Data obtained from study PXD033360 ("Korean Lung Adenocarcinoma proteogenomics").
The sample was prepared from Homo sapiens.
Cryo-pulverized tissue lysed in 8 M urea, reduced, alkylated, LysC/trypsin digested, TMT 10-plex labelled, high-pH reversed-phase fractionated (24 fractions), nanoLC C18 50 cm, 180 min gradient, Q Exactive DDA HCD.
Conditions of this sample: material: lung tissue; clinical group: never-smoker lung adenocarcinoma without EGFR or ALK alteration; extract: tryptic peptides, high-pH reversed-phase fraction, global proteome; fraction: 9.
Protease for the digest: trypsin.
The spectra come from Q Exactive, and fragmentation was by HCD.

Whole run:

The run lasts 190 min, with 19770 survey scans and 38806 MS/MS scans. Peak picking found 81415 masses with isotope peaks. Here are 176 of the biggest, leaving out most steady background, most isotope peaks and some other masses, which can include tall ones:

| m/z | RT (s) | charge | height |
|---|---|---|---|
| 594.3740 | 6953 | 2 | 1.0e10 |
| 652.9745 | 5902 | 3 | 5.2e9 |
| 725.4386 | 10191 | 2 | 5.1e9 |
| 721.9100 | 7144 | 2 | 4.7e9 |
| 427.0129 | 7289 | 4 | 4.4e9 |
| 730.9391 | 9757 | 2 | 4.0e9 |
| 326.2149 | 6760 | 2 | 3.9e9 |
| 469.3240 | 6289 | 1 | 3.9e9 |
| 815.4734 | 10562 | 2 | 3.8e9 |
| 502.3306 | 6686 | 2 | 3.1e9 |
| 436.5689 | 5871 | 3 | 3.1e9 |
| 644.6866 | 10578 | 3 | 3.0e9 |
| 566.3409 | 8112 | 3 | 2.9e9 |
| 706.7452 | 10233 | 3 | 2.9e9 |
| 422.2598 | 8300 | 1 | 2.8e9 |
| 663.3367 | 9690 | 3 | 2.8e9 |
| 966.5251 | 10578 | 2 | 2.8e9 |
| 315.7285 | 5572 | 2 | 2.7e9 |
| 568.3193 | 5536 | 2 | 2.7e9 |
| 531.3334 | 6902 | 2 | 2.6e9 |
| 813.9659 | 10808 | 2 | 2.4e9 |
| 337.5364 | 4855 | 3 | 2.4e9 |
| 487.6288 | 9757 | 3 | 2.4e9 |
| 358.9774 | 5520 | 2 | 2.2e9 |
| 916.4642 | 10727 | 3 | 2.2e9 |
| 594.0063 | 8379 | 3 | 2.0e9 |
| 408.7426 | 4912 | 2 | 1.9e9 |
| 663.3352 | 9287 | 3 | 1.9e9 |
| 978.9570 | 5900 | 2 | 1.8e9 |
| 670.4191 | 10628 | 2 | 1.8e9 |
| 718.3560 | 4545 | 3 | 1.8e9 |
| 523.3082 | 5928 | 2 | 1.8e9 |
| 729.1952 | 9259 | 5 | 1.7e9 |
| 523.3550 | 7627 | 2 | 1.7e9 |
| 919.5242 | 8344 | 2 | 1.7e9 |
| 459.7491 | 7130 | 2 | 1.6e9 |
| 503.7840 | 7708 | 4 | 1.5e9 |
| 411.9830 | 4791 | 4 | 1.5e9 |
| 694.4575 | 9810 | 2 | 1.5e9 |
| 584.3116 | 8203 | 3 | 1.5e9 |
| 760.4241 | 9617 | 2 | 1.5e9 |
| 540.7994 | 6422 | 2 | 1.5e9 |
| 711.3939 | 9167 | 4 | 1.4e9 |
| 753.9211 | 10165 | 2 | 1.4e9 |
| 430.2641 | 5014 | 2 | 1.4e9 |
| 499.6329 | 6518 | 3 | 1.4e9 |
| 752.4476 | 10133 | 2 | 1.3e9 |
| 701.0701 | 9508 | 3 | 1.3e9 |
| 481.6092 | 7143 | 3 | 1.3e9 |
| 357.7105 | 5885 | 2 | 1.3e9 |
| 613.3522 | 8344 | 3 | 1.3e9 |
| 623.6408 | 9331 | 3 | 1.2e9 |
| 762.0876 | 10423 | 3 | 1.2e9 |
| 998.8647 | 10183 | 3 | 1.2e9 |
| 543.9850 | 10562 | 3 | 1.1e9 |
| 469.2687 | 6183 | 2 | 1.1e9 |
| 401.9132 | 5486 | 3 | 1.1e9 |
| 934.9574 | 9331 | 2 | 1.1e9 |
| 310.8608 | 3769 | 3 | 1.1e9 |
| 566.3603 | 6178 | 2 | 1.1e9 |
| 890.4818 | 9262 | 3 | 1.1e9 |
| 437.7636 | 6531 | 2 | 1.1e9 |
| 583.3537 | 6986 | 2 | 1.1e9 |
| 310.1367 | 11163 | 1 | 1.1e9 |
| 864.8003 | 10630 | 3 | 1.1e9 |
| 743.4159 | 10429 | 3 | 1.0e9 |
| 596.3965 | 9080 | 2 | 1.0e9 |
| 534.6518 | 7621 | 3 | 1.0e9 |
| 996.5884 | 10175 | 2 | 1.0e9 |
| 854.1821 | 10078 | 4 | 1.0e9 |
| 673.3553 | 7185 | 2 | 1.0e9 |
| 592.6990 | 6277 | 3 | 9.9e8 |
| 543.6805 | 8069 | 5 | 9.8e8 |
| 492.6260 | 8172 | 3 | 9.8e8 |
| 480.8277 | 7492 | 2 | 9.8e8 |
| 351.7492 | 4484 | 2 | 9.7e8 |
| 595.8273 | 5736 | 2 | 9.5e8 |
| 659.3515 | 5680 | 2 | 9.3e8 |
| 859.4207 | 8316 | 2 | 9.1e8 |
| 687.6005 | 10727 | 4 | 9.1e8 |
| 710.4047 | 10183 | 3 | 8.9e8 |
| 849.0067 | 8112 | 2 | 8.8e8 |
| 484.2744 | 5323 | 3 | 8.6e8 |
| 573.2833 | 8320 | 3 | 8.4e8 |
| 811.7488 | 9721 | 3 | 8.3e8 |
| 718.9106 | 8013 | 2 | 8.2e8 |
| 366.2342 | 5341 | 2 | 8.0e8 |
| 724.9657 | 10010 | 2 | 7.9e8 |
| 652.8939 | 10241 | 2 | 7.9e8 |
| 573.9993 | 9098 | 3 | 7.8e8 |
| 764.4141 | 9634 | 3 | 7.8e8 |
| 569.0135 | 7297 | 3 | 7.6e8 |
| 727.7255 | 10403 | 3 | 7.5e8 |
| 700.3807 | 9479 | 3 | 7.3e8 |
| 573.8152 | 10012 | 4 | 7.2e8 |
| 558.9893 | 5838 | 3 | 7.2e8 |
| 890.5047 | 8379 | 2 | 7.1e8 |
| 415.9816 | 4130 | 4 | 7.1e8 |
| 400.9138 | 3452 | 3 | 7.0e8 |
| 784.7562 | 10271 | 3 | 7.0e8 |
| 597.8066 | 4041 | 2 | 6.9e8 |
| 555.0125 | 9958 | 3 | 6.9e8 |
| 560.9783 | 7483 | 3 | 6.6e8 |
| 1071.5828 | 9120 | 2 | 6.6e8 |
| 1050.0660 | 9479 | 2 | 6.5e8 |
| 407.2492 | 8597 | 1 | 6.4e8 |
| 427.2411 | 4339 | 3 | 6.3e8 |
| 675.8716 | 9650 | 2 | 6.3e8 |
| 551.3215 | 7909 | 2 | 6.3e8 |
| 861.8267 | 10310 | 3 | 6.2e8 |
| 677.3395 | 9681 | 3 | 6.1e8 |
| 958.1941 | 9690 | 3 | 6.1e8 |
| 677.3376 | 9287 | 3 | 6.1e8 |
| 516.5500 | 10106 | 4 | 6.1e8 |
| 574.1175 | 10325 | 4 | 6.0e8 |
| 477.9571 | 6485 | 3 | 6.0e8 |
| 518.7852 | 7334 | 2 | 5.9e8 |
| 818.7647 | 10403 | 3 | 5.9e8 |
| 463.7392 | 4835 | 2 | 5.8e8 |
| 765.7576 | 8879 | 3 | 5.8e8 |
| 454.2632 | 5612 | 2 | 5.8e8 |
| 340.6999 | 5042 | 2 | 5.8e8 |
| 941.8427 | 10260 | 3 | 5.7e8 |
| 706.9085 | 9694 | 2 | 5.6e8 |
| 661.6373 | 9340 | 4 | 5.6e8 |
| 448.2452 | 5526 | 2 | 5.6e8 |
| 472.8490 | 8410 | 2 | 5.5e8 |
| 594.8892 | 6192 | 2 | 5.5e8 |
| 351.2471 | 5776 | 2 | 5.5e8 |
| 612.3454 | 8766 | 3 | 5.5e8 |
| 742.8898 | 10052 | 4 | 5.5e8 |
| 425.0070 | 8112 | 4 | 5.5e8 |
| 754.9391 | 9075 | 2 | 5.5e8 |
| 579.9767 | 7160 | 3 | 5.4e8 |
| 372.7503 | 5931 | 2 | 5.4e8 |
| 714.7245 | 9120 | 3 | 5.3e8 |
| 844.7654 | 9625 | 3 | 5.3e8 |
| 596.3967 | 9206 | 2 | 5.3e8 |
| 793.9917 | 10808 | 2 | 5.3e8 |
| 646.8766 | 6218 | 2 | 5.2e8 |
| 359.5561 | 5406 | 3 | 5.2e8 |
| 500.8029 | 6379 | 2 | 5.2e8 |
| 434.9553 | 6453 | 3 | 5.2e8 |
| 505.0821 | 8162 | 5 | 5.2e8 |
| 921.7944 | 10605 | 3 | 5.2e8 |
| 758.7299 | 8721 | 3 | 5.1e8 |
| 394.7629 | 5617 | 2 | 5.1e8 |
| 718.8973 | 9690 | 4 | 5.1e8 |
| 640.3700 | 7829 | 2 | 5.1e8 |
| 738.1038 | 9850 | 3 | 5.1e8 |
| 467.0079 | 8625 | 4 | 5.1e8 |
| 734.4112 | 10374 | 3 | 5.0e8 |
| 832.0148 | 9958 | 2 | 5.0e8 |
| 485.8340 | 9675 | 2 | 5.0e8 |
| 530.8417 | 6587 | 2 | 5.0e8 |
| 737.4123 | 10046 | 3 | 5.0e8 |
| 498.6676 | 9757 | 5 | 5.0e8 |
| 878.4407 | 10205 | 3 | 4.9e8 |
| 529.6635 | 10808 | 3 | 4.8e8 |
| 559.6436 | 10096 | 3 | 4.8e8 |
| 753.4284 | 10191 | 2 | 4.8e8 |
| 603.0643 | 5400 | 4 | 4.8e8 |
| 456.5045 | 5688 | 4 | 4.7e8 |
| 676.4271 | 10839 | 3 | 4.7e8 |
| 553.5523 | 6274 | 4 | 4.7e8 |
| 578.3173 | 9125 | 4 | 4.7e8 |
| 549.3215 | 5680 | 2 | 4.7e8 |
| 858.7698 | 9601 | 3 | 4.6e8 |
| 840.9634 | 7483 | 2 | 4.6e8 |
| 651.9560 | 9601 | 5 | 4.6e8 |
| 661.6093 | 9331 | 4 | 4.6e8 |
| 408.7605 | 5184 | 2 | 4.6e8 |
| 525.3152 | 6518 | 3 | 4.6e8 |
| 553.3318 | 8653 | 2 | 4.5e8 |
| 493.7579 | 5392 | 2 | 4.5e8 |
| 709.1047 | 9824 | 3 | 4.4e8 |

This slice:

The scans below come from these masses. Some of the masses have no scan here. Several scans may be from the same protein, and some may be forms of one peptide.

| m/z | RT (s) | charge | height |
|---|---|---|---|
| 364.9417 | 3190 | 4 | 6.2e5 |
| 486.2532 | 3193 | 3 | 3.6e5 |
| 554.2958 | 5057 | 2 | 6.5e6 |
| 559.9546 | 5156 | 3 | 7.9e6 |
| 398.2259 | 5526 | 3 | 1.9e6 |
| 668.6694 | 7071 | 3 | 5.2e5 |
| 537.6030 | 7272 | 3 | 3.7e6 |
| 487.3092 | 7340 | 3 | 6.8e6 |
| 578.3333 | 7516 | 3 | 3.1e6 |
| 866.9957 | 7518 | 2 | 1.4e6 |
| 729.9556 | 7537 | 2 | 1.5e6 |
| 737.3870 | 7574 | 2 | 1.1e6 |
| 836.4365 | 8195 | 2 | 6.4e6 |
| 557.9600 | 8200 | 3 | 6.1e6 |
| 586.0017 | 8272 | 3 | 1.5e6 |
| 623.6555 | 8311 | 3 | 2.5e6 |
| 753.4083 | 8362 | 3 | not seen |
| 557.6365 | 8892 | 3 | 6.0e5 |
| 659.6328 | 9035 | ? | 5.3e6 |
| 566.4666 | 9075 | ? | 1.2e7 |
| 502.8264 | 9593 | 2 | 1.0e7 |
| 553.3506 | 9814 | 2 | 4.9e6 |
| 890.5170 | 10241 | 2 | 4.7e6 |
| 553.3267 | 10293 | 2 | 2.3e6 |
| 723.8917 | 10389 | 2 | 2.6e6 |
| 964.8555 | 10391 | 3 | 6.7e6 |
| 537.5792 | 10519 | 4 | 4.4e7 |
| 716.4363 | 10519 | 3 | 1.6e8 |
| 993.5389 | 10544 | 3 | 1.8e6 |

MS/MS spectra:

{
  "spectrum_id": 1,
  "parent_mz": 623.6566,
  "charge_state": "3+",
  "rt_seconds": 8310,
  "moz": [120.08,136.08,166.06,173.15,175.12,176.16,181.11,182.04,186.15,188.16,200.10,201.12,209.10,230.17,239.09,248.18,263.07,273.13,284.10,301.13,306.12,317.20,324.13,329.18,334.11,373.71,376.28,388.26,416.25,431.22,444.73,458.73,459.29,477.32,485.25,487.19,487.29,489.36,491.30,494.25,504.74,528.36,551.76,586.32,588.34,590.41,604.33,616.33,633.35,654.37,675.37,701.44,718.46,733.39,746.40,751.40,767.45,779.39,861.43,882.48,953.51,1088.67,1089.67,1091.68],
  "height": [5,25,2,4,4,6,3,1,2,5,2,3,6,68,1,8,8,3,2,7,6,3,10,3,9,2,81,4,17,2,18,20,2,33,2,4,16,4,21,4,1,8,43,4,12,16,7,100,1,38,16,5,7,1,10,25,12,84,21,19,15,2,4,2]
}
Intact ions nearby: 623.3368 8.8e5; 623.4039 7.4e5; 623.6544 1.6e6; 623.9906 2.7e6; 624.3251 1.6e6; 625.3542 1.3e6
Proposed peptides:
#1 [TMT6plex]-WAEYHADIYDK[TMT6plex] | firm, 99%
Protein: 14 kDa phosphohistidine phosphatase (PHPT1, Q9NRX4)
Labelled peaks: 376.28 [y1], 491.30 [y2], 654.37 [y3], 767.45 [y4], 882.48 [y5], 953.51 [y6], 416.25 [b1], 487.29 [b2], 616.33 [b3], 779.39 [b4], 458.73 [b5 2+], 494.25 [b6 2+], 551.76 [b7 2+], 388.26 [a1], 459.29 [a2], 588.34 [a3], 751.40 [a4], 181.11 [internal HA-CO], 209.10 [internal HA], 273.13 [internal YH-CO], 301.13 [internal YH], 324.13 [internal HAD], 487.19 [internal YHAD], 136.08 [imm Y], 230.17 [tag ion]

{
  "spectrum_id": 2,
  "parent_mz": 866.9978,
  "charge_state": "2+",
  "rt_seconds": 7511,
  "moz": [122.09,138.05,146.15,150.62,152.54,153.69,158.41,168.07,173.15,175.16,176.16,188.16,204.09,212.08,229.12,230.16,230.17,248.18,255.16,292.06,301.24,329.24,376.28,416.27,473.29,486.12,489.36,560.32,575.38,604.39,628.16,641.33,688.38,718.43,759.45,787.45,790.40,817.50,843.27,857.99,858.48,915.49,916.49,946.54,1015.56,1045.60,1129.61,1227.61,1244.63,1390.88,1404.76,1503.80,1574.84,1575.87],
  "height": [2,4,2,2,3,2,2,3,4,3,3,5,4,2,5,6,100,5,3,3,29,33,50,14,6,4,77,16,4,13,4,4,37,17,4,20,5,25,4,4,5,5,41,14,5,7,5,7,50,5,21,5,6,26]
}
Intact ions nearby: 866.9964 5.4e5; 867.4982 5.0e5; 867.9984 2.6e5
Proposed peptides:
#1 [TMT6plex]-VSGSQVEVNDIK[TMT6plex] | firm, 99%
Protein: SLIT-ROBO Rho GTPase-activating protein 1 (SRGAP1, Q7Z6B7) (or a close relative)
Labelled peaks: 376.28 [y1], 489.36 [y2], 604.39 [y3], 718.43 [y4], 817.50 [y5], 946.54 [y6], 1045.60 [y7], 1404.76 [y11], 329.24 [b1], 416.27 [b2], 473.29 [b3], 560.32 [b4], 688.38 [b5], 787.45 [b6], 916.49 [b7], 1015.56 [b8], 1129.61 [b9], 1244.63 [b10], 1227.61 [b10-NH3], 301.24 [a1], 759.45 [a6], 857.99 [prec-H2O 2+], 858.48 [prec-NH3 2+], 229.12 [internal VE], 230.17 [tag ion]

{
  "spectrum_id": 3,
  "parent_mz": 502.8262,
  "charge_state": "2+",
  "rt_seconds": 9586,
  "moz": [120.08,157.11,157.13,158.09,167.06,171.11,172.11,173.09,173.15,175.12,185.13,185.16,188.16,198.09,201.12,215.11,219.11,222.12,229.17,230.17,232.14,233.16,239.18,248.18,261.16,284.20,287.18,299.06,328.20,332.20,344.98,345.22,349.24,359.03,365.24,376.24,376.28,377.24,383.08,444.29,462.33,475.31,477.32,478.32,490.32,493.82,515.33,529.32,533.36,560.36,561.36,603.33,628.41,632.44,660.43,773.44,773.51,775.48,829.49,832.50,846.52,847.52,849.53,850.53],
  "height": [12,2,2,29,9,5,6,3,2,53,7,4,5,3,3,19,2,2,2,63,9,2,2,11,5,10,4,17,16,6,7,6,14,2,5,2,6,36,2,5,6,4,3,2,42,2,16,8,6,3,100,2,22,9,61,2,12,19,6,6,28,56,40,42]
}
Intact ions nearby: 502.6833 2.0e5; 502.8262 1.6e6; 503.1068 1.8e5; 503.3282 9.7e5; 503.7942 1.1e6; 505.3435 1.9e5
Proposed peptides:
#1 [TMT6plex]-FLAVLGR | firm, 99%
Protein: Serine/threonine-protein kinase N1 (PKN1, Q16512) (or a close relative)
Labelled peaks: 175.12 [y1], 232.14 [y2], 345.22 [y3], 444.29 [y4], 515.33 [y5], 628.41 [y6], 377.24 [b1], 490.32 [b2], 561.36 [b3], 660.43 [b4], 773.51 [b5], 157.11 [y1-H2O], 158.09 [y1-NH3], 215.11 [y2-NH3], 328.20 [y3-NH3], 349.24 [a1], 462.33 [a2], 533.36 [a3], 632.44 [a4], 493.82 [prec-H2O 2+], 157.13 [internal LA-CO], 171.11 [internal AV], 185.13 [internal LA], 284.20 [internal LAV], 120.08 [imm F], 230.17 [tag ion]

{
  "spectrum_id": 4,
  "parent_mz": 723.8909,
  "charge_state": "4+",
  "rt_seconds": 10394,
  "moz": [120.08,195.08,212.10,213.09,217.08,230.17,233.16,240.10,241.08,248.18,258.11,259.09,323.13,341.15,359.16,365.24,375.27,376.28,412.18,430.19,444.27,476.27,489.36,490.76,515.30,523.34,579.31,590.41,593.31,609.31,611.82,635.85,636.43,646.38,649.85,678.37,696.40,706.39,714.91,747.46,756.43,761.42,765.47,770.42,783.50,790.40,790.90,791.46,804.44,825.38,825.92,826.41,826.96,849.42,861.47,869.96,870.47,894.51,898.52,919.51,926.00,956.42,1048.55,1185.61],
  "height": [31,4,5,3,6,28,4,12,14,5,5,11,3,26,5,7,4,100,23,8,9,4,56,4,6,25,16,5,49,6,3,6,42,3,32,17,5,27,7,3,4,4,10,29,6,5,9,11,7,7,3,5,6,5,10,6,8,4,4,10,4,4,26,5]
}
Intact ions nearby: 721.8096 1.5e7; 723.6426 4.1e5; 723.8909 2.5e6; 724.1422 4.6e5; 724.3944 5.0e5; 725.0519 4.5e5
Proposed peptides:
#1 [TMT6plex]-VDAYIQEHLLQISEEEEFLK[TMT6plex] selected as M+1 | firm, 99%
Protein: Influenza virus NS1A-binding protein (IVNS1ABP, Q9Y6Y0)
Labelled peaks: 376.28 [y1], 489.36 [y2], 636.43 [y3], 765.47 [y4], 894.51 [y5], 444.27 [b2], 515.30 [b3], 678.37 [b4], 919.51 [b6], 1048.55 [b7], 1185.61 [b8], 593.31 [b8 2+], 649.85 [b9 2+], 706.39 [b10 2+], 770.42 [b11 2+], 826.96 [b12 2+], 747.46 [y4-H2O], 761.42 [b11-H2O 2+], 861.47 [b13-H2O 2+], 926.00 [b14-H2O 2+], 217.08 [internal SE], 240.10 [internal QE-H2O], 241.08 [internal EE-H2O], 258.11 [internal QE], 259.09 [internal EE], 120.08 [imm F], 230.17 [tag ion]

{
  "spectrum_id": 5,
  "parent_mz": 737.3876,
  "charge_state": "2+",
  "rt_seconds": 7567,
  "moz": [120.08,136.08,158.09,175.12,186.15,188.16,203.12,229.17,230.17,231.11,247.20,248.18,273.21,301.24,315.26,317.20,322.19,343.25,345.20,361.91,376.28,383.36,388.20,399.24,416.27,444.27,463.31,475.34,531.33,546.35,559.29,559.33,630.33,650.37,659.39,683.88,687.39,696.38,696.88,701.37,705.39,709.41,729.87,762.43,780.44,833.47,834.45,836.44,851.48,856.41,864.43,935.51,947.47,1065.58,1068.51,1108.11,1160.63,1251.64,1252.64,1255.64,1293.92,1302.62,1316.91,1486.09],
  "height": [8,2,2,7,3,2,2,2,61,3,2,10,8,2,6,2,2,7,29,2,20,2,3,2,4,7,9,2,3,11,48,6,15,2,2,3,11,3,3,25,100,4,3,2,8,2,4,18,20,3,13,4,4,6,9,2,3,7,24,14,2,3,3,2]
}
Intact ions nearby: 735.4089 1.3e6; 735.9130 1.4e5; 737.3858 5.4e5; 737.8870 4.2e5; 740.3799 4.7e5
Proposed peptides:
#1 [TMT6plex]-DVDAAYM[Oxidation]SK[TMT6plex] | firm, 99%
Protein: Keratin, type II cytoskeletal 7 (KRT7, P08729) (or a close relative)
Labelled peaks: 376.28 [y1], 463.31 [y2], 345.20 [b1], 444.27 [b2], 559.29 [b3], 630.33 [b4], 701.37 [b5], 864.43 [b6], 546.35 [y3-CH4SO], 709.41 [y4-CH4SO], 780.44 [y5-CH4SO], 851.48 [y6-CH4SO], 1065.58 [y8-CH4SO], 947.47 [b7-CH4SO], 317.20 [a1], 416.27 [a2], 836.44 [a6], 705.39 [prec-CH4SO 2+], 136.08 [imm Y], 230.17 [tag ion]

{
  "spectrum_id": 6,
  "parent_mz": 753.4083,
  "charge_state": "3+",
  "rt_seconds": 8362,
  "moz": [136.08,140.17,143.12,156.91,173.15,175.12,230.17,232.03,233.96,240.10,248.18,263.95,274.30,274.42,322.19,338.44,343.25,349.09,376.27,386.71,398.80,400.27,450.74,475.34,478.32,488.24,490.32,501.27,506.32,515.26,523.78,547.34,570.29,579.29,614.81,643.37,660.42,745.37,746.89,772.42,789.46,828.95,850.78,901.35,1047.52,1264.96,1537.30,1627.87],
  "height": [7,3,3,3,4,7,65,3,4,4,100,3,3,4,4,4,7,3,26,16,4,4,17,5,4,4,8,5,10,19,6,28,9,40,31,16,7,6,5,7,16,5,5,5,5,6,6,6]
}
Proposed peptides:
#1 [TMT6plex]-IYHEQEQALQELGNK[TMT6plex] | firm, 99%
Protein: Isoform 5 of RUN and FYVE domain-containing protein 2 (RUFY2, Q8WXA3-1) (or a close relative)
Labelled peaks: 376.27 [y1], 490.32 [y2], 547.34 [y3], 660.42 [y4], 789.46 [y5], 343.25 [b1], 506.32 [b2], 643.37 [b3], 322.19 [b3 2+], 772.42 [b4], 386.71 [b4 2+], 450.74 [b5 2+], 515.26 [b6 2+], 579.29 [b7 2+], 614.81 [b8 2+], 570.29 [b7-H2O 2+], 478.32 [a2], 136.08 [imm Y], 230.17 [tag ion]

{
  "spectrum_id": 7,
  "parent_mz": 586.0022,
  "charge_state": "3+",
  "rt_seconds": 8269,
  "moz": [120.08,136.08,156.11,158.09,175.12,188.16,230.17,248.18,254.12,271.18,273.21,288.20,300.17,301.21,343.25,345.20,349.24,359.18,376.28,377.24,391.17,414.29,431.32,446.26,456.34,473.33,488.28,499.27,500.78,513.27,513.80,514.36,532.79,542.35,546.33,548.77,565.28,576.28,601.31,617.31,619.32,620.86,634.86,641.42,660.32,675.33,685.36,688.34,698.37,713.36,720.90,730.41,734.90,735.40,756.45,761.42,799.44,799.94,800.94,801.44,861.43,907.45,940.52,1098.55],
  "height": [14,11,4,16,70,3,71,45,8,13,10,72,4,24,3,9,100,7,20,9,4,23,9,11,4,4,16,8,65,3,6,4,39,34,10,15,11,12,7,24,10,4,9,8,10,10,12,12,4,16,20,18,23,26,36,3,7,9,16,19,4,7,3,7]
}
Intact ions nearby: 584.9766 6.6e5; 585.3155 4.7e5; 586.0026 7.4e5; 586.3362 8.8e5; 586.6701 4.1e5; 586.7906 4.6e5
Proposed peptides:
#1 [TMT6plex]-ALQVDGGRLEAELR | firm, 99%
Protein: Keratin, type II cytoskeletal 7 (KRT7, P08729) (or a close relative)
Labelled peaks: 175.12 [y1], 288.20 [y2], 488.28 [y4], 730.41 [y6], 500.78 [y9 2+], 301.21 [b1], 414.29 [b2], 542.35 [b3], 641.42 [b4], 756.45 [b5], 513.80 [b8 2+], 634.86 [b10 2+], 734.90 [b12 2+], 158.09 [y1-NH3], 271.18 [y2-NH3], 1098.55 [y10-NH3], 273.21 [a1], 514.36 [a3], 230.17 [tag ion], 735.40 [b12 2+ M+1]

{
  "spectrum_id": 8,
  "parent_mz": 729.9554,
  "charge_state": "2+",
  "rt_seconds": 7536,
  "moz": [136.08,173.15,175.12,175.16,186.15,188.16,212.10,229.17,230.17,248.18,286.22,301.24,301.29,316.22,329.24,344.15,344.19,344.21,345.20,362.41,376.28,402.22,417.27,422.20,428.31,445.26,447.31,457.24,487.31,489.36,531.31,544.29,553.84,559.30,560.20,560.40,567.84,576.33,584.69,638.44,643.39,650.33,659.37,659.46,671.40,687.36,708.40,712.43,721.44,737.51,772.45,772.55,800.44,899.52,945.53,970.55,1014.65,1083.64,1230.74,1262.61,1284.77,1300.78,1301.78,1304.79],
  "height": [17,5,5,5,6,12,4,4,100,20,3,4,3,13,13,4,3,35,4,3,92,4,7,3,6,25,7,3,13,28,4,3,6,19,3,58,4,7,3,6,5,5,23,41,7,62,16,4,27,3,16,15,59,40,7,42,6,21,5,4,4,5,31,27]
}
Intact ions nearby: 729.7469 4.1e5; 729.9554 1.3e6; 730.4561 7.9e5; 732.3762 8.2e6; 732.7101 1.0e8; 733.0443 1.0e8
Proposed peptides:
#1 [TMT6plex]-NTNQIVAIK[TMT6plex] | firm, 99%
Protein: Cyclin-dependent kinase 7 (CDK7, P50613)
Labelled peaks: 376.28 [y1], 489.36 [y2], 560.40 [y3], 659.46 [y4], 772.55 [y5], 1014.65 [y7], 344.21 [b1], 445.26 [b2], 559.30 [b3], 687.36 [b4], 800.44 [b5], 899.52 [b6], 970.55 [b7], 1083.64 [b8], 316.22 [a1], 417.27 [a2], 531.31 [a3], 659.37 [a4], 772.45 [a5], 721.44 [prec-NH3 2+], 344.15 [internal TNQ], 457.24 [internal TNQI], 230.17 [tag ion]

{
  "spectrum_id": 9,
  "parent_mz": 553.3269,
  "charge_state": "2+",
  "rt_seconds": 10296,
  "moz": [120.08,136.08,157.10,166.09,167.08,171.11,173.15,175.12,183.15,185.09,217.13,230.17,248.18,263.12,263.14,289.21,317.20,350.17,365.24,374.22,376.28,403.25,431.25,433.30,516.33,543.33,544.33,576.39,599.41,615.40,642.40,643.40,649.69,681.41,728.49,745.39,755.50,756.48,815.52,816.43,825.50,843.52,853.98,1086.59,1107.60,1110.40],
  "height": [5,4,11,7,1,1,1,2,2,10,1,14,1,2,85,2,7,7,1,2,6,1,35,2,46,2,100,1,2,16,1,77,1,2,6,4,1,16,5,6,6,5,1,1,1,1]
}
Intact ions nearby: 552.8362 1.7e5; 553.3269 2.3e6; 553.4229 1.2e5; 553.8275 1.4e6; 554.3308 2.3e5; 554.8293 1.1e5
Proposed peptides:
#1 [TMT6plex]-SGGIVISPF | firm, 99%
Protein: Coiled-coil domain-containing protein 6 (CCDC6, Q16204)
Labelled peaks: 166.09 [y1], 263.14 [y2], 350.17 [y3], 317.20 [b1], 374.22 [b2], 431.25 [b3], 544.33 [b4], 643.40 [b5], 756.48 [b6], 843.52 [b7], 825.50 [b7-H2O], 289.21 [a1], 403.25 [a3], 516.33 [a4], 615.40 [a5], 728.49 [a6], 815.52 [a7], 157.10 [internal SP-CO], 167.08 [internal SP-H2O], 171.11 [internal GI], 185.09 [internal SP], 120.08 [imm F], 230.17 [tag ion]

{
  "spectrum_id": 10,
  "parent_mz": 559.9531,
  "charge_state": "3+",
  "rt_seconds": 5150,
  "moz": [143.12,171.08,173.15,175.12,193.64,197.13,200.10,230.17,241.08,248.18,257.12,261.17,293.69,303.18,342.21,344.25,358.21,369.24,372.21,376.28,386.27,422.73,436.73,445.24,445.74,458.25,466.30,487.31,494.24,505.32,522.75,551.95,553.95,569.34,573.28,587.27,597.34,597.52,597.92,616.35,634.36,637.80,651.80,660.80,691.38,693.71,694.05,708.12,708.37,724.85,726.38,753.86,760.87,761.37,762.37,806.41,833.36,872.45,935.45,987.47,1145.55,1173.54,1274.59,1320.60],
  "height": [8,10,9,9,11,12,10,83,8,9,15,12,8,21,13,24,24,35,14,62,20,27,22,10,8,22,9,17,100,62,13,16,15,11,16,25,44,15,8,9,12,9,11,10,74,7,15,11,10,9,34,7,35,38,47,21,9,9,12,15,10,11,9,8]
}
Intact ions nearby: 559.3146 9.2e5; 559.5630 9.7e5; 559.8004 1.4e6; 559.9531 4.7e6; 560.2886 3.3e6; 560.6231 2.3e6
Proposed peptides:
#1 [TMT6plex]-RPMEEDGEEK[TMT6plex] | firm, 99%
Protein: Interleukin enhancer-binding factor 3 (ILF3, Q12906)
Labelled peaks: 376.28 [y1], 505.32 [y2], 634.36 [y3], 691.38 [y4], 806.41 [y5], 935.45 [y6], 386.27 [b1], 193.64 [b1 2+], 372.21 [b4 2+], 872.45 [b5], 436.73 [b5 2+], 987.47 [b6], 494.24 [b6 2+], 522.75 [b7 2+], 1173.54 [b8], 587.27 [b8 2+], 651.80 [b9 2+], 487.31 [y2-H2O], 616.35 [y3-H2O], 1274.59 [y9-H2O], 637.80 [y9-H2O 2+], 466.30 [b2-NH3], 597.34 [b3-NH3], 726.38 [b4-NH3], 1145.55 [a8], 553.95 [prec-H2O 3+], 230.17 [tag ion]

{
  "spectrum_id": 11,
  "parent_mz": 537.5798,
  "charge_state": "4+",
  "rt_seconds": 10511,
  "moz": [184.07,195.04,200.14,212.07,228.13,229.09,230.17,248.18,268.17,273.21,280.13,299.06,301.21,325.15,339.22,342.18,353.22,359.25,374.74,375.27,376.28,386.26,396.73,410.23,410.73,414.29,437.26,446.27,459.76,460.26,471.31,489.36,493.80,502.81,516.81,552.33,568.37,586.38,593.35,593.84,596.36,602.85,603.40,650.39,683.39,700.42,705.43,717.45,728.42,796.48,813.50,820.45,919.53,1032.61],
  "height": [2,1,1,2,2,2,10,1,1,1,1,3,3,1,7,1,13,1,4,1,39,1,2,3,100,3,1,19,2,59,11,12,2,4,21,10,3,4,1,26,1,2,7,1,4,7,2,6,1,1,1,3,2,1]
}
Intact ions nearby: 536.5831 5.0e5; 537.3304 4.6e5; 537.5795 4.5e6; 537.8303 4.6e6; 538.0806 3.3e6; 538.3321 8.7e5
Proposed peptides:
#1 [TMT6plex]-AIGPHDVLATLLNNLK[TMT6plex] | firm, 99%
Protein: Splicing factor 3B subunit 1 (SF3B1, O75533)
Labelled peaks: 376.28 [y1], 489.36 [y2], 603.40 [y3], 717.45 [y4], 301.21 [b1], 414.29 [b2], 471.31 [b3], 568.37 [b4], 705.43 [b5], 353.22 [b5 2+], 820.45 [b6], 410.73 [b6 2+], 919.53 [b7], 460.26 [b7 2+], 1032.61 [b8], 516.81 [b8 2+], 552.33 [b9 2+], 602.85 [b10 2+], 359.25 [y1-NH3], 586.38 [y3-NH3], 700.42 [y4-NH3], 813.50 [y5-NH3], 593.84 [b10-H2O 2+], 650.39 [b11-H2O 2+], 273.21 [a1], 200.14 [internal LN-CO], 228.13 [internal LN], 229.09 [internal NN], 268.17 [internal IGP], 342.18 [internal LNN], 230.17 [tag ion]

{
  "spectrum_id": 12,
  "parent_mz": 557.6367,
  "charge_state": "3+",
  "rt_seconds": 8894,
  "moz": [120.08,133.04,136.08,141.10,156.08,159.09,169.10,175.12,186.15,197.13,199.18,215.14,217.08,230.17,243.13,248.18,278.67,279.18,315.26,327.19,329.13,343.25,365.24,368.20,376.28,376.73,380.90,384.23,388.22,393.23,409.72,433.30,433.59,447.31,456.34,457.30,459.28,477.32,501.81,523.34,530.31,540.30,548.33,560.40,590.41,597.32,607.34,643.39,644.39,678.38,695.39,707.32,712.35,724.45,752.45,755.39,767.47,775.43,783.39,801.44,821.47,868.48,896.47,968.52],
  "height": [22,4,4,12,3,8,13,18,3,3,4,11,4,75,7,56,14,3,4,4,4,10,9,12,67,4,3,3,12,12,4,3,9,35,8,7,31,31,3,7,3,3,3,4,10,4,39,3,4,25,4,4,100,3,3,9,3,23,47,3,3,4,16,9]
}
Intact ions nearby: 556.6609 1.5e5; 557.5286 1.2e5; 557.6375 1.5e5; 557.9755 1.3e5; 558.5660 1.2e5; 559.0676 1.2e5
Proposed peptides:
#1 [TMT6plex]-YFGDALPAC[Carbamidomethyl]AK[TMT6plex] | firm, 99%
Protein: ATP-dependent DNA helicase Q5 (RECQL5, O94762)
Labelled peaks: 376.28 [y1], 447.31 [y2], 607.34 [y3], 678.38 [y4], 775.43 [y5], 388.22 [y5 2+], 393.23 [b1], 540.30 [b2], 597.32 [b3], 712.35 [b4], 783.39 [b5], 896.47 [b6], 365.24 [a1], 755.39 [a5], 868.48 [a6], 141.10 [internal PA-CO], 169.10 [internal PA], 329.13 [internal PAC[Carbamidomethyl]], 120.08 [imm F], 133.04 [imm C(cam)], 136.08 [imm Y], 230.17 [tag ion]

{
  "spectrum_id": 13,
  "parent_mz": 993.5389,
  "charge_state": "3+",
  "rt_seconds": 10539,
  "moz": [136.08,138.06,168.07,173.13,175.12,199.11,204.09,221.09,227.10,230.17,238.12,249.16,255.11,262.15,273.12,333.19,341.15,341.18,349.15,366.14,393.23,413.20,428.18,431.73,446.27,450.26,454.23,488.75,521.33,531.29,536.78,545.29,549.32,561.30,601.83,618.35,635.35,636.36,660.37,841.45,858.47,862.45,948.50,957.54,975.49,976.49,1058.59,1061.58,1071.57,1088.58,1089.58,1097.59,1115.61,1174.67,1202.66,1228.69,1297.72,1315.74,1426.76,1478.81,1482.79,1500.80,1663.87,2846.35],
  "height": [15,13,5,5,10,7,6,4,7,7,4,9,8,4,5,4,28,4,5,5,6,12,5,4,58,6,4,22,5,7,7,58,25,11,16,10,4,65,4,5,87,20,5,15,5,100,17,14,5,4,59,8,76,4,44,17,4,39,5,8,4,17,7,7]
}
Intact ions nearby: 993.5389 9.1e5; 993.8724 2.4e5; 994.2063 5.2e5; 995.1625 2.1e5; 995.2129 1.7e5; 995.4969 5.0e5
Proposed peptides:
#1 [TMT6plex]-YGVSPENIILYGQSIGTVPTVDLASR | firm, 99%
Protein: Alpha/beta hydrolase domain-containing protein 17C (ABHD17C, Q6PCB6)
Labelled peaks: 175.12 [y1], 262.15 [y2], 333.19 [y3], 446.27 [y4], 561.30 [y5], 660.37 [y6], 858.47 [y8], 957.54 [y9], 1058.59 [y10], 1115.61 [y11], 1228.69 [y12], 1500.80 [y15], 393.23 [b1], 450.26 [b2], 549.32 [b3], 636.36 [b4], 862.45 [b6], 976.49 [b7], 1089.58 [b8], 1202.66 [b9], 1315.74 [b10], 1478.81 [b11], 841.45 [y8-NH3], 1097.59 [y11-H2O], 1426.76 [y14-NH3], 1482.79 [y15-H2O], 618.35 [b4-H2O], 1071.57 [b8-H2O], 521.33 [a3], 948.50 [a7], 1061.58 [a8], 1174.67 [a9], 199.11 [internal PT], 221.09 [internal YG], 227.10 [internal PE], 255.11 [internal GQS-H2O], 273.12 [internal GQS], 341.15 [internal PEN], 341.18 [internal GVSP], 349.15 [internal YGQ], 413.20 [internal VSPE], 428.18 [internal SPEN], 454.23 [internal PENI], 136.08 [imm Y], 230.17 [tag ion]

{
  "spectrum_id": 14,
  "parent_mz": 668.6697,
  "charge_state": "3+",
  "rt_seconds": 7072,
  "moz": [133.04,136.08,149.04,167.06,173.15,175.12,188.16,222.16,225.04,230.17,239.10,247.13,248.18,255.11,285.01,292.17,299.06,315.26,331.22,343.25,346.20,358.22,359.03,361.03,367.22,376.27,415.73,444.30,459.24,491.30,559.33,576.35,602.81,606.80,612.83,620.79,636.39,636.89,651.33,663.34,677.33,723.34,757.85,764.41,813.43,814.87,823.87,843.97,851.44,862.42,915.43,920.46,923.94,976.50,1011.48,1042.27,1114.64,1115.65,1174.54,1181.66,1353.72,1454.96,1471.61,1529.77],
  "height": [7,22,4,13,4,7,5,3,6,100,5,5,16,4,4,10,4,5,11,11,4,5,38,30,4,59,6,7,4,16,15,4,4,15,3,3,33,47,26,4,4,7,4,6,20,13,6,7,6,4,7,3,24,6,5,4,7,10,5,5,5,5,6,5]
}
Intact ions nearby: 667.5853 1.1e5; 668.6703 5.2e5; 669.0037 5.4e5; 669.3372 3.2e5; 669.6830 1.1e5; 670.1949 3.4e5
Proposed peptides:
#1 [TMT6plex]-TIDRDYC[Carbamidomethyl]SLC[Carbamidomethyl]DK[TMT6plex] | firm, 99%
Protein: G protein-coupled receptor kinase 5 (GRK5, P34947)
Labelled peaks: 376.27 [y1], 491.30 [y2], 651.33 [y3], 764.41 [y4], 851.44 [y5], 1011.48 [y6], 1174.54 [y7], 723.34 [y9 2+], 331.22 [b1], 444.30 [b2], 559.33 [b3], 358.22 [b4 2+], 415.73 [b5 2+], 620.79 [b8 2+], 677.33 [b9 2+], 814.87 [b11 2+], 813.43 [b5-NH3], 976.50 [b6-NH3], 133.04 [imm C(cam)], 136.08 [imm Y], 230.17 [tag ion]

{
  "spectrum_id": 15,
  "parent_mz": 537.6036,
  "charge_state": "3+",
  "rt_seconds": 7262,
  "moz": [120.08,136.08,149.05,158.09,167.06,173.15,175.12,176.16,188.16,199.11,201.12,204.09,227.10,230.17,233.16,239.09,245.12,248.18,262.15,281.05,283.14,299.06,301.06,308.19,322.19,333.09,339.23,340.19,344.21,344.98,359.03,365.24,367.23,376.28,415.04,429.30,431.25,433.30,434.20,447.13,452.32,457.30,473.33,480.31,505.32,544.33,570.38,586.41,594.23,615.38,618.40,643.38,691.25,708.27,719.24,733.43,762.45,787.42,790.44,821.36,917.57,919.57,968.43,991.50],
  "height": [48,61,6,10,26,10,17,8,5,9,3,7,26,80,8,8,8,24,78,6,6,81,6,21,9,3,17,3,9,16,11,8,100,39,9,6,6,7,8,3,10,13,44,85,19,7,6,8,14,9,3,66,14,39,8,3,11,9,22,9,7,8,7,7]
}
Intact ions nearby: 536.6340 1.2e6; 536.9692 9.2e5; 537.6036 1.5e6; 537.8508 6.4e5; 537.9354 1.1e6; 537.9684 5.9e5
Proposed peptides:
#1 [TMT6plex]-HIYFINC[Carbamidomethyl]GDSR | firm, 99%
Protein: Protein phosphatase 1B (PPM1B, O75688)
Labelled peaks: 175.12 [y1], 262.15 [y2], 434.20 [y4], 594.23 [y5], 708.27 [y6], 821.36 [y7], 968.43 [y8], 367.23 [b1], 480.31 [b2], 643.38 [b3], 322.19 [b3 2+], 790.44 [b4], 158.09 [y1-NH3], 245.12 [y2-NH3], 691.25 [y6-NH3], 339.23 [a1], 452.32 [a2], 615.38 [a3], 762.45 [a4], 333.09 [internal C[Carbamidomethyl]GD], 447.13 [internal NC[Carbamidomethyl]GD], 120.08 [imm F], 136.08 [imm Y], 230.17 [tag ion]

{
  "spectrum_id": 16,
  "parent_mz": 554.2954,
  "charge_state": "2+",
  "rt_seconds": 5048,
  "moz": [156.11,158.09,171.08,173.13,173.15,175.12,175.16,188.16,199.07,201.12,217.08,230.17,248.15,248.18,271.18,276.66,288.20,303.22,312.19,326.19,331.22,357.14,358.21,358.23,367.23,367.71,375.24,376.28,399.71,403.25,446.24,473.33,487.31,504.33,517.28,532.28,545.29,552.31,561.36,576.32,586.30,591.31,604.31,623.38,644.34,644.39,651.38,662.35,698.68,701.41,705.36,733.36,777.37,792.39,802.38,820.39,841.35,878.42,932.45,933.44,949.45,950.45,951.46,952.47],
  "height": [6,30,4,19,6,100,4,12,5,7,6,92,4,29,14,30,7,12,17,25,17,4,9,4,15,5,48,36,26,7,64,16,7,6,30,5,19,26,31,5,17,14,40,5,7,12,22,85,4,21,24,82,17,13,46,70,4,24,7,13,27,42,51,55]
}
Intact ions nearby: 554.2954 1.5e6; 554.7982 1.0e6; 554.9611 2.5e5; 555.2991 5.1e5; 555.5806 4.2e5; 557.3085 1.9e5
Proposed peptides:
#1 [TMT6plex]-TDASESIR | firm, 99%
Protein: Nucleoside diphosphate kinase homolog 7 (NME7, Q9Y5B8)
Labelled peaks: 175.12 [y1], 288.20 [y2], 375.24 [y3], 591.31 [y5], 662.35 [y6], 777.37 [y7], 331.22 [b1], 446.24 [b2], 517.28 [b3], 604.31 [b4], 733.36 [b5], 820.39 [b6], 158.09 [y1-NH3], 271.18 [y2-NH3], 358.21 [y3-NH3], 644.34 [y6-H2O], 586.30 [b4-H2O], 802.38 [b6-H2O], 303.22 [a1], 576.32 [a4], 705.36 [a5], 792.39 [a6], 545.29 [prec-H2O 2+], 173.13 [internal SI-CO], 199.07 [internal SE-H2O], 201.12 [internal SI], 217.08 [internal SE], 230.17 [tag ion]

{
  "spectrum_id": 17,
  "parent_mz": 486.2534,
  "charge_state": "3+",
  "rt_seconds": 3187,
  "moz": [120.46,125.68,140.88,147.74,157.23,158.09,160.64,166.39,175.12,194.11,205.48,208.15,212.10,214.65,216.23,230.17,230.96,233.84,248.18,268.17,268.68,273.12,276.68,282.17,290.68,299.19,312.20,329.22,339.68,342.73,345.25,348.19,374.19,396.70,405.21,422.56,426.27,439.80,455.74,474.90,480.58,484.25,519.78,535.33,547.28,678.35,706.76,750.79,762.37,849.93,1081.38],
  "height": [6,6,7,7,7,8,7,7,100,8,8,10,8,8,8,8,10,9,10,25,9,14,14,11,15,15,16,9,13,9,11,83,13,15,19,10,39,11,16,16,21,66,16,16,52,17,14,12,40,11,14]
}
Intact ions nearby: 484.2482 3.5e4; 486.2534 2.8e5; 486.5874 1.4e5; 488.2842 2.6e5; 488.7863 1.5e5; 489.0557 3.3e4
Proposed peptides:
#1 [TMT6plex]-RGHDNTGVTDR | firm, 99%
Protein: Peroxisomal ATPase PEX1 (PEX1, O43933)
Labelled peaks: 175.12 [y1], 547.28 [y5], 762.37 [y7], 290.68 [b3 2+], 348.19 [b4 2+], 405.21 [b5 2+], 455.74 [b6 2+], 484.25 [b7 2+], 158.09 [y1-NH3], 273.12 [y2-NH3], 426.27 [b2-NH3], 282.17 [b3-NH3 2+], 678.35 [b4-NH3], 339.68 [b4-NH3 2+], 396.70 [b5-NH3 2+], 480.58 [prec-NH3 3+], 230.17 [tag ion]

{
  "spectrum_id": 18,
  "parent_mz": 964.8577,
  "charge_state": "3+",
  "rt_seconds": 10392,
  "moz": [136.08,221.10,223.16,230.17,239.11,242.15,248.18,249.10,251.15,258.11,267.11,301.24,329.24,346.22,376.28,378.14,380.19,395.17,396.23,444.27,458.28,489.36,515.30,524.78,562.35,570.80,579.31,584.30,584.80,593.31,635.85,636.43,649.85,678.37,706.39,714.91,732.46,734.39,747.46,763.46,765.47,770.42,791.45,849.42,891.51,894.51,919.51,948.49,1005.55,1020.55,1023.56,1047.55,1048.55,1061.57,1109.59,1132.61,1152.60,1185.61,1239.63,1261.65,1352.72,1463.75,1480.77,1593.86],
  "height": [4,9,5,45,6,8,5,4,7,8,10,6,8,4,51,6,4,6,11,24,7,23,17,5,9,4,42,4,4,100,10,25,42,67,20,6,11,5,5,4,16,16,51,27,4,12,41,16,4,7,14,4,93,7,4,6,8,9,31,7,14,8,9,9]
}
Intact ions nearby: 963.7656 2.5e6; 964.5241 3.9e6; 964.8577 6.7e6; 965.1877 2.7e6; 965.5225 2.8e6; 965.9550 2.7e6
Proposed peptides:
#1 [TMT6plex]-VDAYIQEHLLQISEEEEFLK[TMT6plex] selected as M+1 | firm, 99%
Protein: Influenza virus NS1A-binding protein (IVNS1ABP, Q9Y6Y0)
Labelled peaks: 376.28 [y1], 489.36 [y2], 636.43 [y3], 765.47 [y4], 894.51 [y5], 1023.56 [y6], 1152.60 [y7], 1239.63 [y8], 1352.72 [y9], 1480.77 [y10], 1593.86 [y11], 329.24 [b1], 444.27 [b2], 515.30 [b3], 678.37 [b4], 791.45 [b5], 919.51 [b6], 1048.55 [b7], 1185.61 [b8], 593.31 [b8 2+], 649.85 [b9 2+], 706.39 [b10 2+], 770.42 [b11 2+], 747.46 [y4-H2O], 1005.55 [y6-H2O], 1463.75 [y10-NH3], 584.30 [b8-H2O 2+], 584.80 [b8-NH3 2+], 301.24 [a1], 763.46 [a5], 891.51 [a6], 1020.55 [a7], 223.16 [internal HL-CO], 239.11 [internal EH-CO], 242.15 [internal IQ], 249.10 [internal EH-H2O], 251.15 [internal HL], 258.11 [internal QE], 267.11 [internal EH], 380.19 [internal EHL], 395.17 [internal QEH], 136.08 [imm Y], 230.17 [tag ion]

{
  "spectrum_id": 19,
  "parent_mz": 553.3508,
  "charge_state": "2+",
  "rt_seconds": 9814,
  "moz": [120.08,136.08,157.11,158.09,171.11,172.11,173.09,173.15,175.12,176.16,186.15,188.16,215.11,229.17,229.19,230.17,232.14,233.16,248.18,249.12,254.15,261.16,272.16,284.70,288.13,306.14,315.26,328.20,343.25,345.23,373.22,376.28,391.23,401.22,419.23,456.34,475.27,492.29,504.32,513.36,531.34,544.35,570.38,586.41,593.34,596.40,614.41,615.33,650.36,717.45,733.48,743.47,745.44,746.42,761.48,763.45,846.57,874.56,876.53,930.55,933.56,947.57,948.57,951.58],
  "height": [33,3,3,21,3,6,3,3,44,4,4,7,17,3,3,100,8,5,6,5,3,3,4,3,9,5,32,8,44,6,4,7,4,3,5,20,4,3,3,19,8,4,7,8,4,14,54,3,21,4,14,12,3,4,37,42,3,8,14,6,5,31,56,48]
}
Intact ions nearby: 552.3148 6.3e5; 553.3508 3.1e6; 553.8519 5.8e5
Proposed peptides:
#1 [TMT6plex]-ILGTFLGR | firm, 99%
Protein: Ankyrin repeat and IBR domain-containing protein 1 (ANKIB1, Q9P2G1)
Labelled peaks: 175.12 [y1], 232.14 [y2], 345.23 [y3], 492.29 [y4], 593.34 [y5], 650.36 [y6], 763.45 [y7], 343.25 [b1], 456.34 [b2], 513.36 [b3], 614.41 [b4], 761.48 [b5], 874.56 [b6], 157.11 [y1-H2O], 158.09 [y1-NH3], 215.11 [y2-NH3], 328.20 [y3-NH3], 475.27 [y4-NH3], 745.44 [y7-H2O], 746.42 [y7-NH3], 373.22 [y7-H2O 2+], 596.40 [b4-H2O], 743.47 [b5-H2O], 315.26 [a1], 586.41 [a4], 733.48 [a5], 846.57 [a6], 544.35 [prec-H2O 2+], 171.11 [internal LG], 233.16 [internal FL-CO], 249.12 [internal TF], 254.15 [internal LGT-H2O], 261.16 [internal FL], 272.16 [internal LGT], 288.13 [internal GTF-H2O], 306.14 [internal GTF], 419.23 [internal LGTF], 120.08 [imm F], 230.17 [tag ion]

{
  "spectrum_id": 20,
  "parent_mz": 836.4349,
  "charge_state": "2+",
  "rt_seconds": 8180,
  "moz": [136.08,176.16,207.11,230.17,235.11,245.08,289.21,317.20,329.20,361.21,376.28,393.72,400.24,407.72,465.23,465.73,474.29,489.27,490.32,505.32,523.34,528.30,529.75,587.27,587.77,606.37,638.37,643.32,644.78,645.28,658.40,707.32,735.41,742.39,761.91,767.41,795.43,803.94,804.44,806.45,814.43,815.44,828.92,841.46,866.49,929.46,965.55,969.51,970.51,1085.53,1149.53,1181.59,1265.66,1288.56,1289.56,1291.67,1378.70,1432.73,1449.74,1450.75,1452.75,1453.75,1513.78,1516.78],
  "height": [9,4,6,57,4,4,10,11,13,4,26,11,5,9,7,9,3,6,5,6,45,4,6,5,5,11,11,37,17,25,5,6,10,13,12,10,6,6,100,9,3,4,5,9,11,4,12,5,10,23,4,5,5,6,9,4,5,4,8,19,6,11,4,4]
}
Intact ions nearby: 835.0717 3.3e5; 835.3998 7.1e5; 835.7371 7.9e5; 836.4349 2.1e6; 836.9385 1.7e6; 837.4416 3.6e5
Proposed peptides:
#1 [TMT6plex]-SM[Oxidation]QDVVEDFK[TMT6plex] | firm, 99%
Protein: Keratin, type II cytoskeletal 7 (KRT7, P08729) (or a close relative)
Labelled peaks: 376.28 [y1], 523.34 [y2], 638.37 [y3], 767.41 [y4], 866.49 [y5], 965.55 [y6], 317.20 [b1], 707.32 [b4], 1149.53 [b8], 1291.67 [y9-CH4SO], 400.24 [b2-CH4SO], 528.30 [b3-CH4SO], 643.32 [b4-CH4SO], 742.39 [b5-CH4SO], 841.46 [b6-CH4SO], 970.51 [b7-CH4SO], 1085.53 [b8-CH4SO], 289.21 [a1], 804.44 [prec-CH4SO 2+], 230.17 [tag ion]

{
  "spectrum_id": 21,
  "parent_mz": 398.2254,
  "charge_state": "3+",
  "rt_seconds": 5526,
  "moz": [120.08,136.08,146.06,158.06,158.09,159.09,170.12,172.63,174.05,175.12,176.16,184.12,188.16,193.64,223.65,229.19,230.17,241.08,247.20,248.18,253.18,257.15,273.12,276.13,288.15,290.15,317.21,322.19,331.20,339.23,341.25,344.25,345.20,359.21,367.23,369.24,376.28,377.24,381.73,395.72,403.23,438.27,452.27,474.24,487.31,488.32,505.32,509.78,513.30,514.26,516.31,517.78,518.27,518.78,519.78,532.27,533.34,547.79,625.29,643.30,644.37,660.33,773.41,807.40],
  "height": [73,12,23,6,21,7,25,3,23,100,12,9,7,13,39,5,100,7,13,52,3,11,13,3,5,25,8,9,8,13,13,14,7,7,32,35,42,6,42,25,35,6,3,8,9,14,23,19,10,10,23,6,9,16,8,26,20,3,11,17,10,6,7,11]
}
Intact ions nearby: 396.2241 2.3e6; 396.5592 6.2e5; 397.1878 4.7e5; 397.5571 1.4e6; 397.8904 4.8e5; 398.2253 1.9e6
Proposed peptides:
#1 [TMT6plex]-RFQELDR | firm, 99%
Protein: Ankyrin repeat and IBR domain-containing protein 1 (ANKIB1, Q9P2G1)
Labelled peaks: 175.12 [y1], 290.15 [y2], 403.23 [y3], 532.27 [y4], 660.33 [y5], 807.40 [y6], 193.64 [b1 2+], 533.34 [b2], 331.20 [b3 2+], 395.72 [b4 2+], 452.27 [b5 2+], 509.78 [b6 2+], 158.09 [y1-NH3], 273.12 [y2-NH3], 514.26 [y4-H2O], 643.30 [y5-NH3], 516.31 [b2-NH3], 644.37 [b3-NH3], 773.41 [b4-NH3], 120.08 [imm F], 230.17 [tag ion]

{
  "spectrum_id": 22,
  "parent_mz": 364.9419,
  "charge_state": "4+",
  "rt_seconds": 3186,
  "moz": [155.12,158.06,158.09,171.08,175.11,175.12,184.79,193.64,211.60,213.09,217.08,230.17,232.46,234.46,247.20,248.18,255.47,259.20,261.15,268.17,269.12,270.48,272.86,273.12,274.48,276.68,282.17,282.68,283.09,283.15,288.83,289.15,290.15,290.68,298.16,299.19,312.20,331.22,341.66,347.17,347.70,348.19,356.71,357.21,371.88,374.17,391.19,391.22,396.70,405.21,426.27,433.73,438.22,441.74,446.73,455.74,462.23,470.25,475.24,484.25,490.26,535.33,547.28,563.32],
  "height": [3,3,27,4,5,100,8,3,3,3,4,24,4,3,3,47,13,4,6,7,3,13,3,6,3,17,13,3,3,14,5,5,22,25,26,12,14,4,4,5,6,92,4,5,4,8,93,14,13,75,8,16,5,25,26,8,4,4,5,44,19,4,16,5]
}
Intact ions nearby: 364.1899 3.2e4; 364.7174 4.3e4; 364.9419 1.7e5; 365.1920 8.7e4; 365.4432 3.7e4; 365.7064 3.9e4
Same neutral mass as scan 17, at another charge and at about the same time. Shared peaks include that scan's b3 2+, b4 2+, b5 2+, b6 2+, b7 2+, y1 and y5.
Proposed peptides:
#1 [TMT6plex]-RGHDNTGVTDR | firm, 99%
Protein: Peroxisomal ATPase PEX1 (PEX1, O43933)
Labelled peaks: 175.12 [y1], 290.15 [y2], 391.19 [y3], 490.26 [y4], 547.28 [y5], 193.64 [b1 2+], 290.68 [b3 2+], 348.19 [b4 2+], 232.46 [b4 3+], 405.21 [b5 2+], 270.48 [b5 3+], 455.74 [b6 2+], 484.25 [b7 2+], 158.09 [y1-NH3], 273.12 [y2-NH3], 374.17 [y3-NH3], 426.27 [b2-NH3], 563.32 [b3-NH3], 282.17 [b3-NH3 2+], 396.70 [b5-NH3 2+], 446.73 [b6-H2O 2+], 475.24 [b7-H2O 2+], 217.08 [internal TD], 230.17 [tag ion]

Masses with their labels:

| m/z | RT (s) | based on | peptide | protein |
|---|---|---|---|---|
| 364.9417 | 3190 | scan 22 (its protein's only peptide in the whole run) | [TMT6plex]-RGHDNTGVTDR | PEX1 (rests on one peptide) |
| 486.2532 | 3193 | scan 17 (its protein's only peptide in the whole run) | [TMT6plex]-RGHDNTGVTDR | PEX1 (rests on one peptide) |
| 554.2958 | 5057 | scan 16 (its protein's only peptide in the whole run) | [TMT6plex]-TDASESIR | NME7 (rests on one peptide) |
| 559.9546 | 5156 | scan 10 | [TMT6plex]-RPMEEDGEEK[TMT6plex] | ILF3 |
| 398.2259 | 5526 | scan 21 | [TMT6plex]-RFQELDR | ANKIB1 |
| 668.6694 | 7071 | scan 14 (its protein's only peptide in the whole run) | [TMT6plex]-TIDRDYC[Carbamidomethyl]SLC[Carbamidomethyl]DK[TMT6plex] | GRK5 (rests on one peptide) |
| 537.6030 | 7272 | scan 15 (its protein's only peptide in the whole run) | [TMT6plex]-HIYFINC[Carbamidomethyl]GDSR | PPM1B (rests on one peptide) |
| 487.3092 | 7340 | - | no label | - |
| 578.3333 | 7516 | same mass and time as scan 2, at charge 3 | [TMT6plex]-VSGSQVEVNDIK[TMT6plex] | SRGAP1 (or a close relative) |
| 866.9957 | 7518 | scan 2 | [TMT6plex]-VSGSQVEVNDIK[TMT6plex] | SRGAP1 (or a close relative) |
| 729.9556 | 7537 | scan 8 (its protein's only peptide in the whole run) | [TMT6plex]-NTNQIVAIK[TMT6plex] | CDK7 (rests on one peptide) |
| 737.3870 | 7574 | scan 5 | [TMT6plex]-DVDAAYM[Oxidation]SK[TMT6plex] | KRT7 (or a close relative) |
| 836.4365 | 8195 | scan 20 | [TMT6plex]-SM[Oxidation]QDVVEDFK[TMT6plex] | KRT7 (or a close relative) |
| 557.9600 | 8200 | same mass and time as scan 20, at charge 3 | [TMT6plex]-SM[Oxidation]QDVVEDFK[TMT6plex] | KRT7 (or a close relative) |
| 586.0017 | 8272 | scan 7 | [TMT6plex]-ALQVDGGRLEAELR | KRT7 (or a close relative) |
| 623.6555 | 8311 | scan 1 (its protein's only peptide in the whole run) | [TMT6plex]-WAEYHADIYDK[TMT6plex] | PHPT1 (rests on one peptide) |
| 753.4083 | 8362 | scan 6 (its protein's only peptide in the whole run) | [TMT6plex]-IYHEQEQALQELGNK[TMT6plex] | RUFY2 (or a close relative) (rests on one peptide) |
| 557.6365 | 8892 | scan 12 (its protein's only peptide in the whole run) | [TMT6plex]-YFGDALPAC[Carbamidomethyl]AK[TMT6plex] | RECQL5 (rests on one peptide) |
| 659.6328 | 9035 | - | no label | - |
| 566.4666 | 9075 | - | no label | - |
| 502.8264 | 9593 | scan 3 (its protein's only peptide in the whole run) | [TMT6plex]-FLAVLGR | PKN1 (or a close relative) (rests on one peptide) |
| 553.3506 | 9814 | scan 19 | [TMT6plex]-ILGTFLGR | ANKIB1 |
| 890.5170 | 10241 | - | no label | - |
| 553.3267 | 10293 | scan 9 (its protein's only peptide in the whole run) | [TMT6plex]-SGGIVISPF | CCDC6 (rests on one peptide) |
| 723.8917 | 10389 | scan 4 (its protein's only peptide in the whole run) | [TMT6plex]-VDAYIQEHLLQISEEEEFLK[TMT6plex] selected as M+1 | IVNS1ABP (rests on one peptide) |
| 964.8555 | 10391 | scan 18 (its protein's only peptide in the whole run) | [TMT6plex]-VDAYIQEHLLQISEEEEFLK[TMT6plex] selected as M+1 | IVNS1ABP (rests on one peptide) |
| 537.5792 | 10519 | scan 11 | [TMT6plex]-AIGPHDVLATLLNNLK[TMT6plex] | SF3B1 |
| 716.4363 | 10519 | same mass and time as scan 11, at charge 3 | [TMT6plex]-AIGPHDVLATLLNNLK[TMT6plex] | SF3B1 |
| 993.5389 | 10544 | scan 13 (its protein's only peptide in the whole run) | [TMT6plex]-YGVSPENIILYGQSIGTVPTVDLASR | ABHD17C (rests on one peptide) |

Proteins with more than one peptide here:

- Scans 5, 7 and 20: 3 peptides of Keratin, type II cytoskeletal 7 (KRT7, P08729). These scans cover residues 154-177 and 200-208 of its 469 residues.
- Scans 19 and 21: 2 peptides of Ankyrin repeat and IBR domain-containing protein 1 (ANKIB1, Q9P2G1). These scans cover residues 61-68 and 591-597 of its 1089 residues.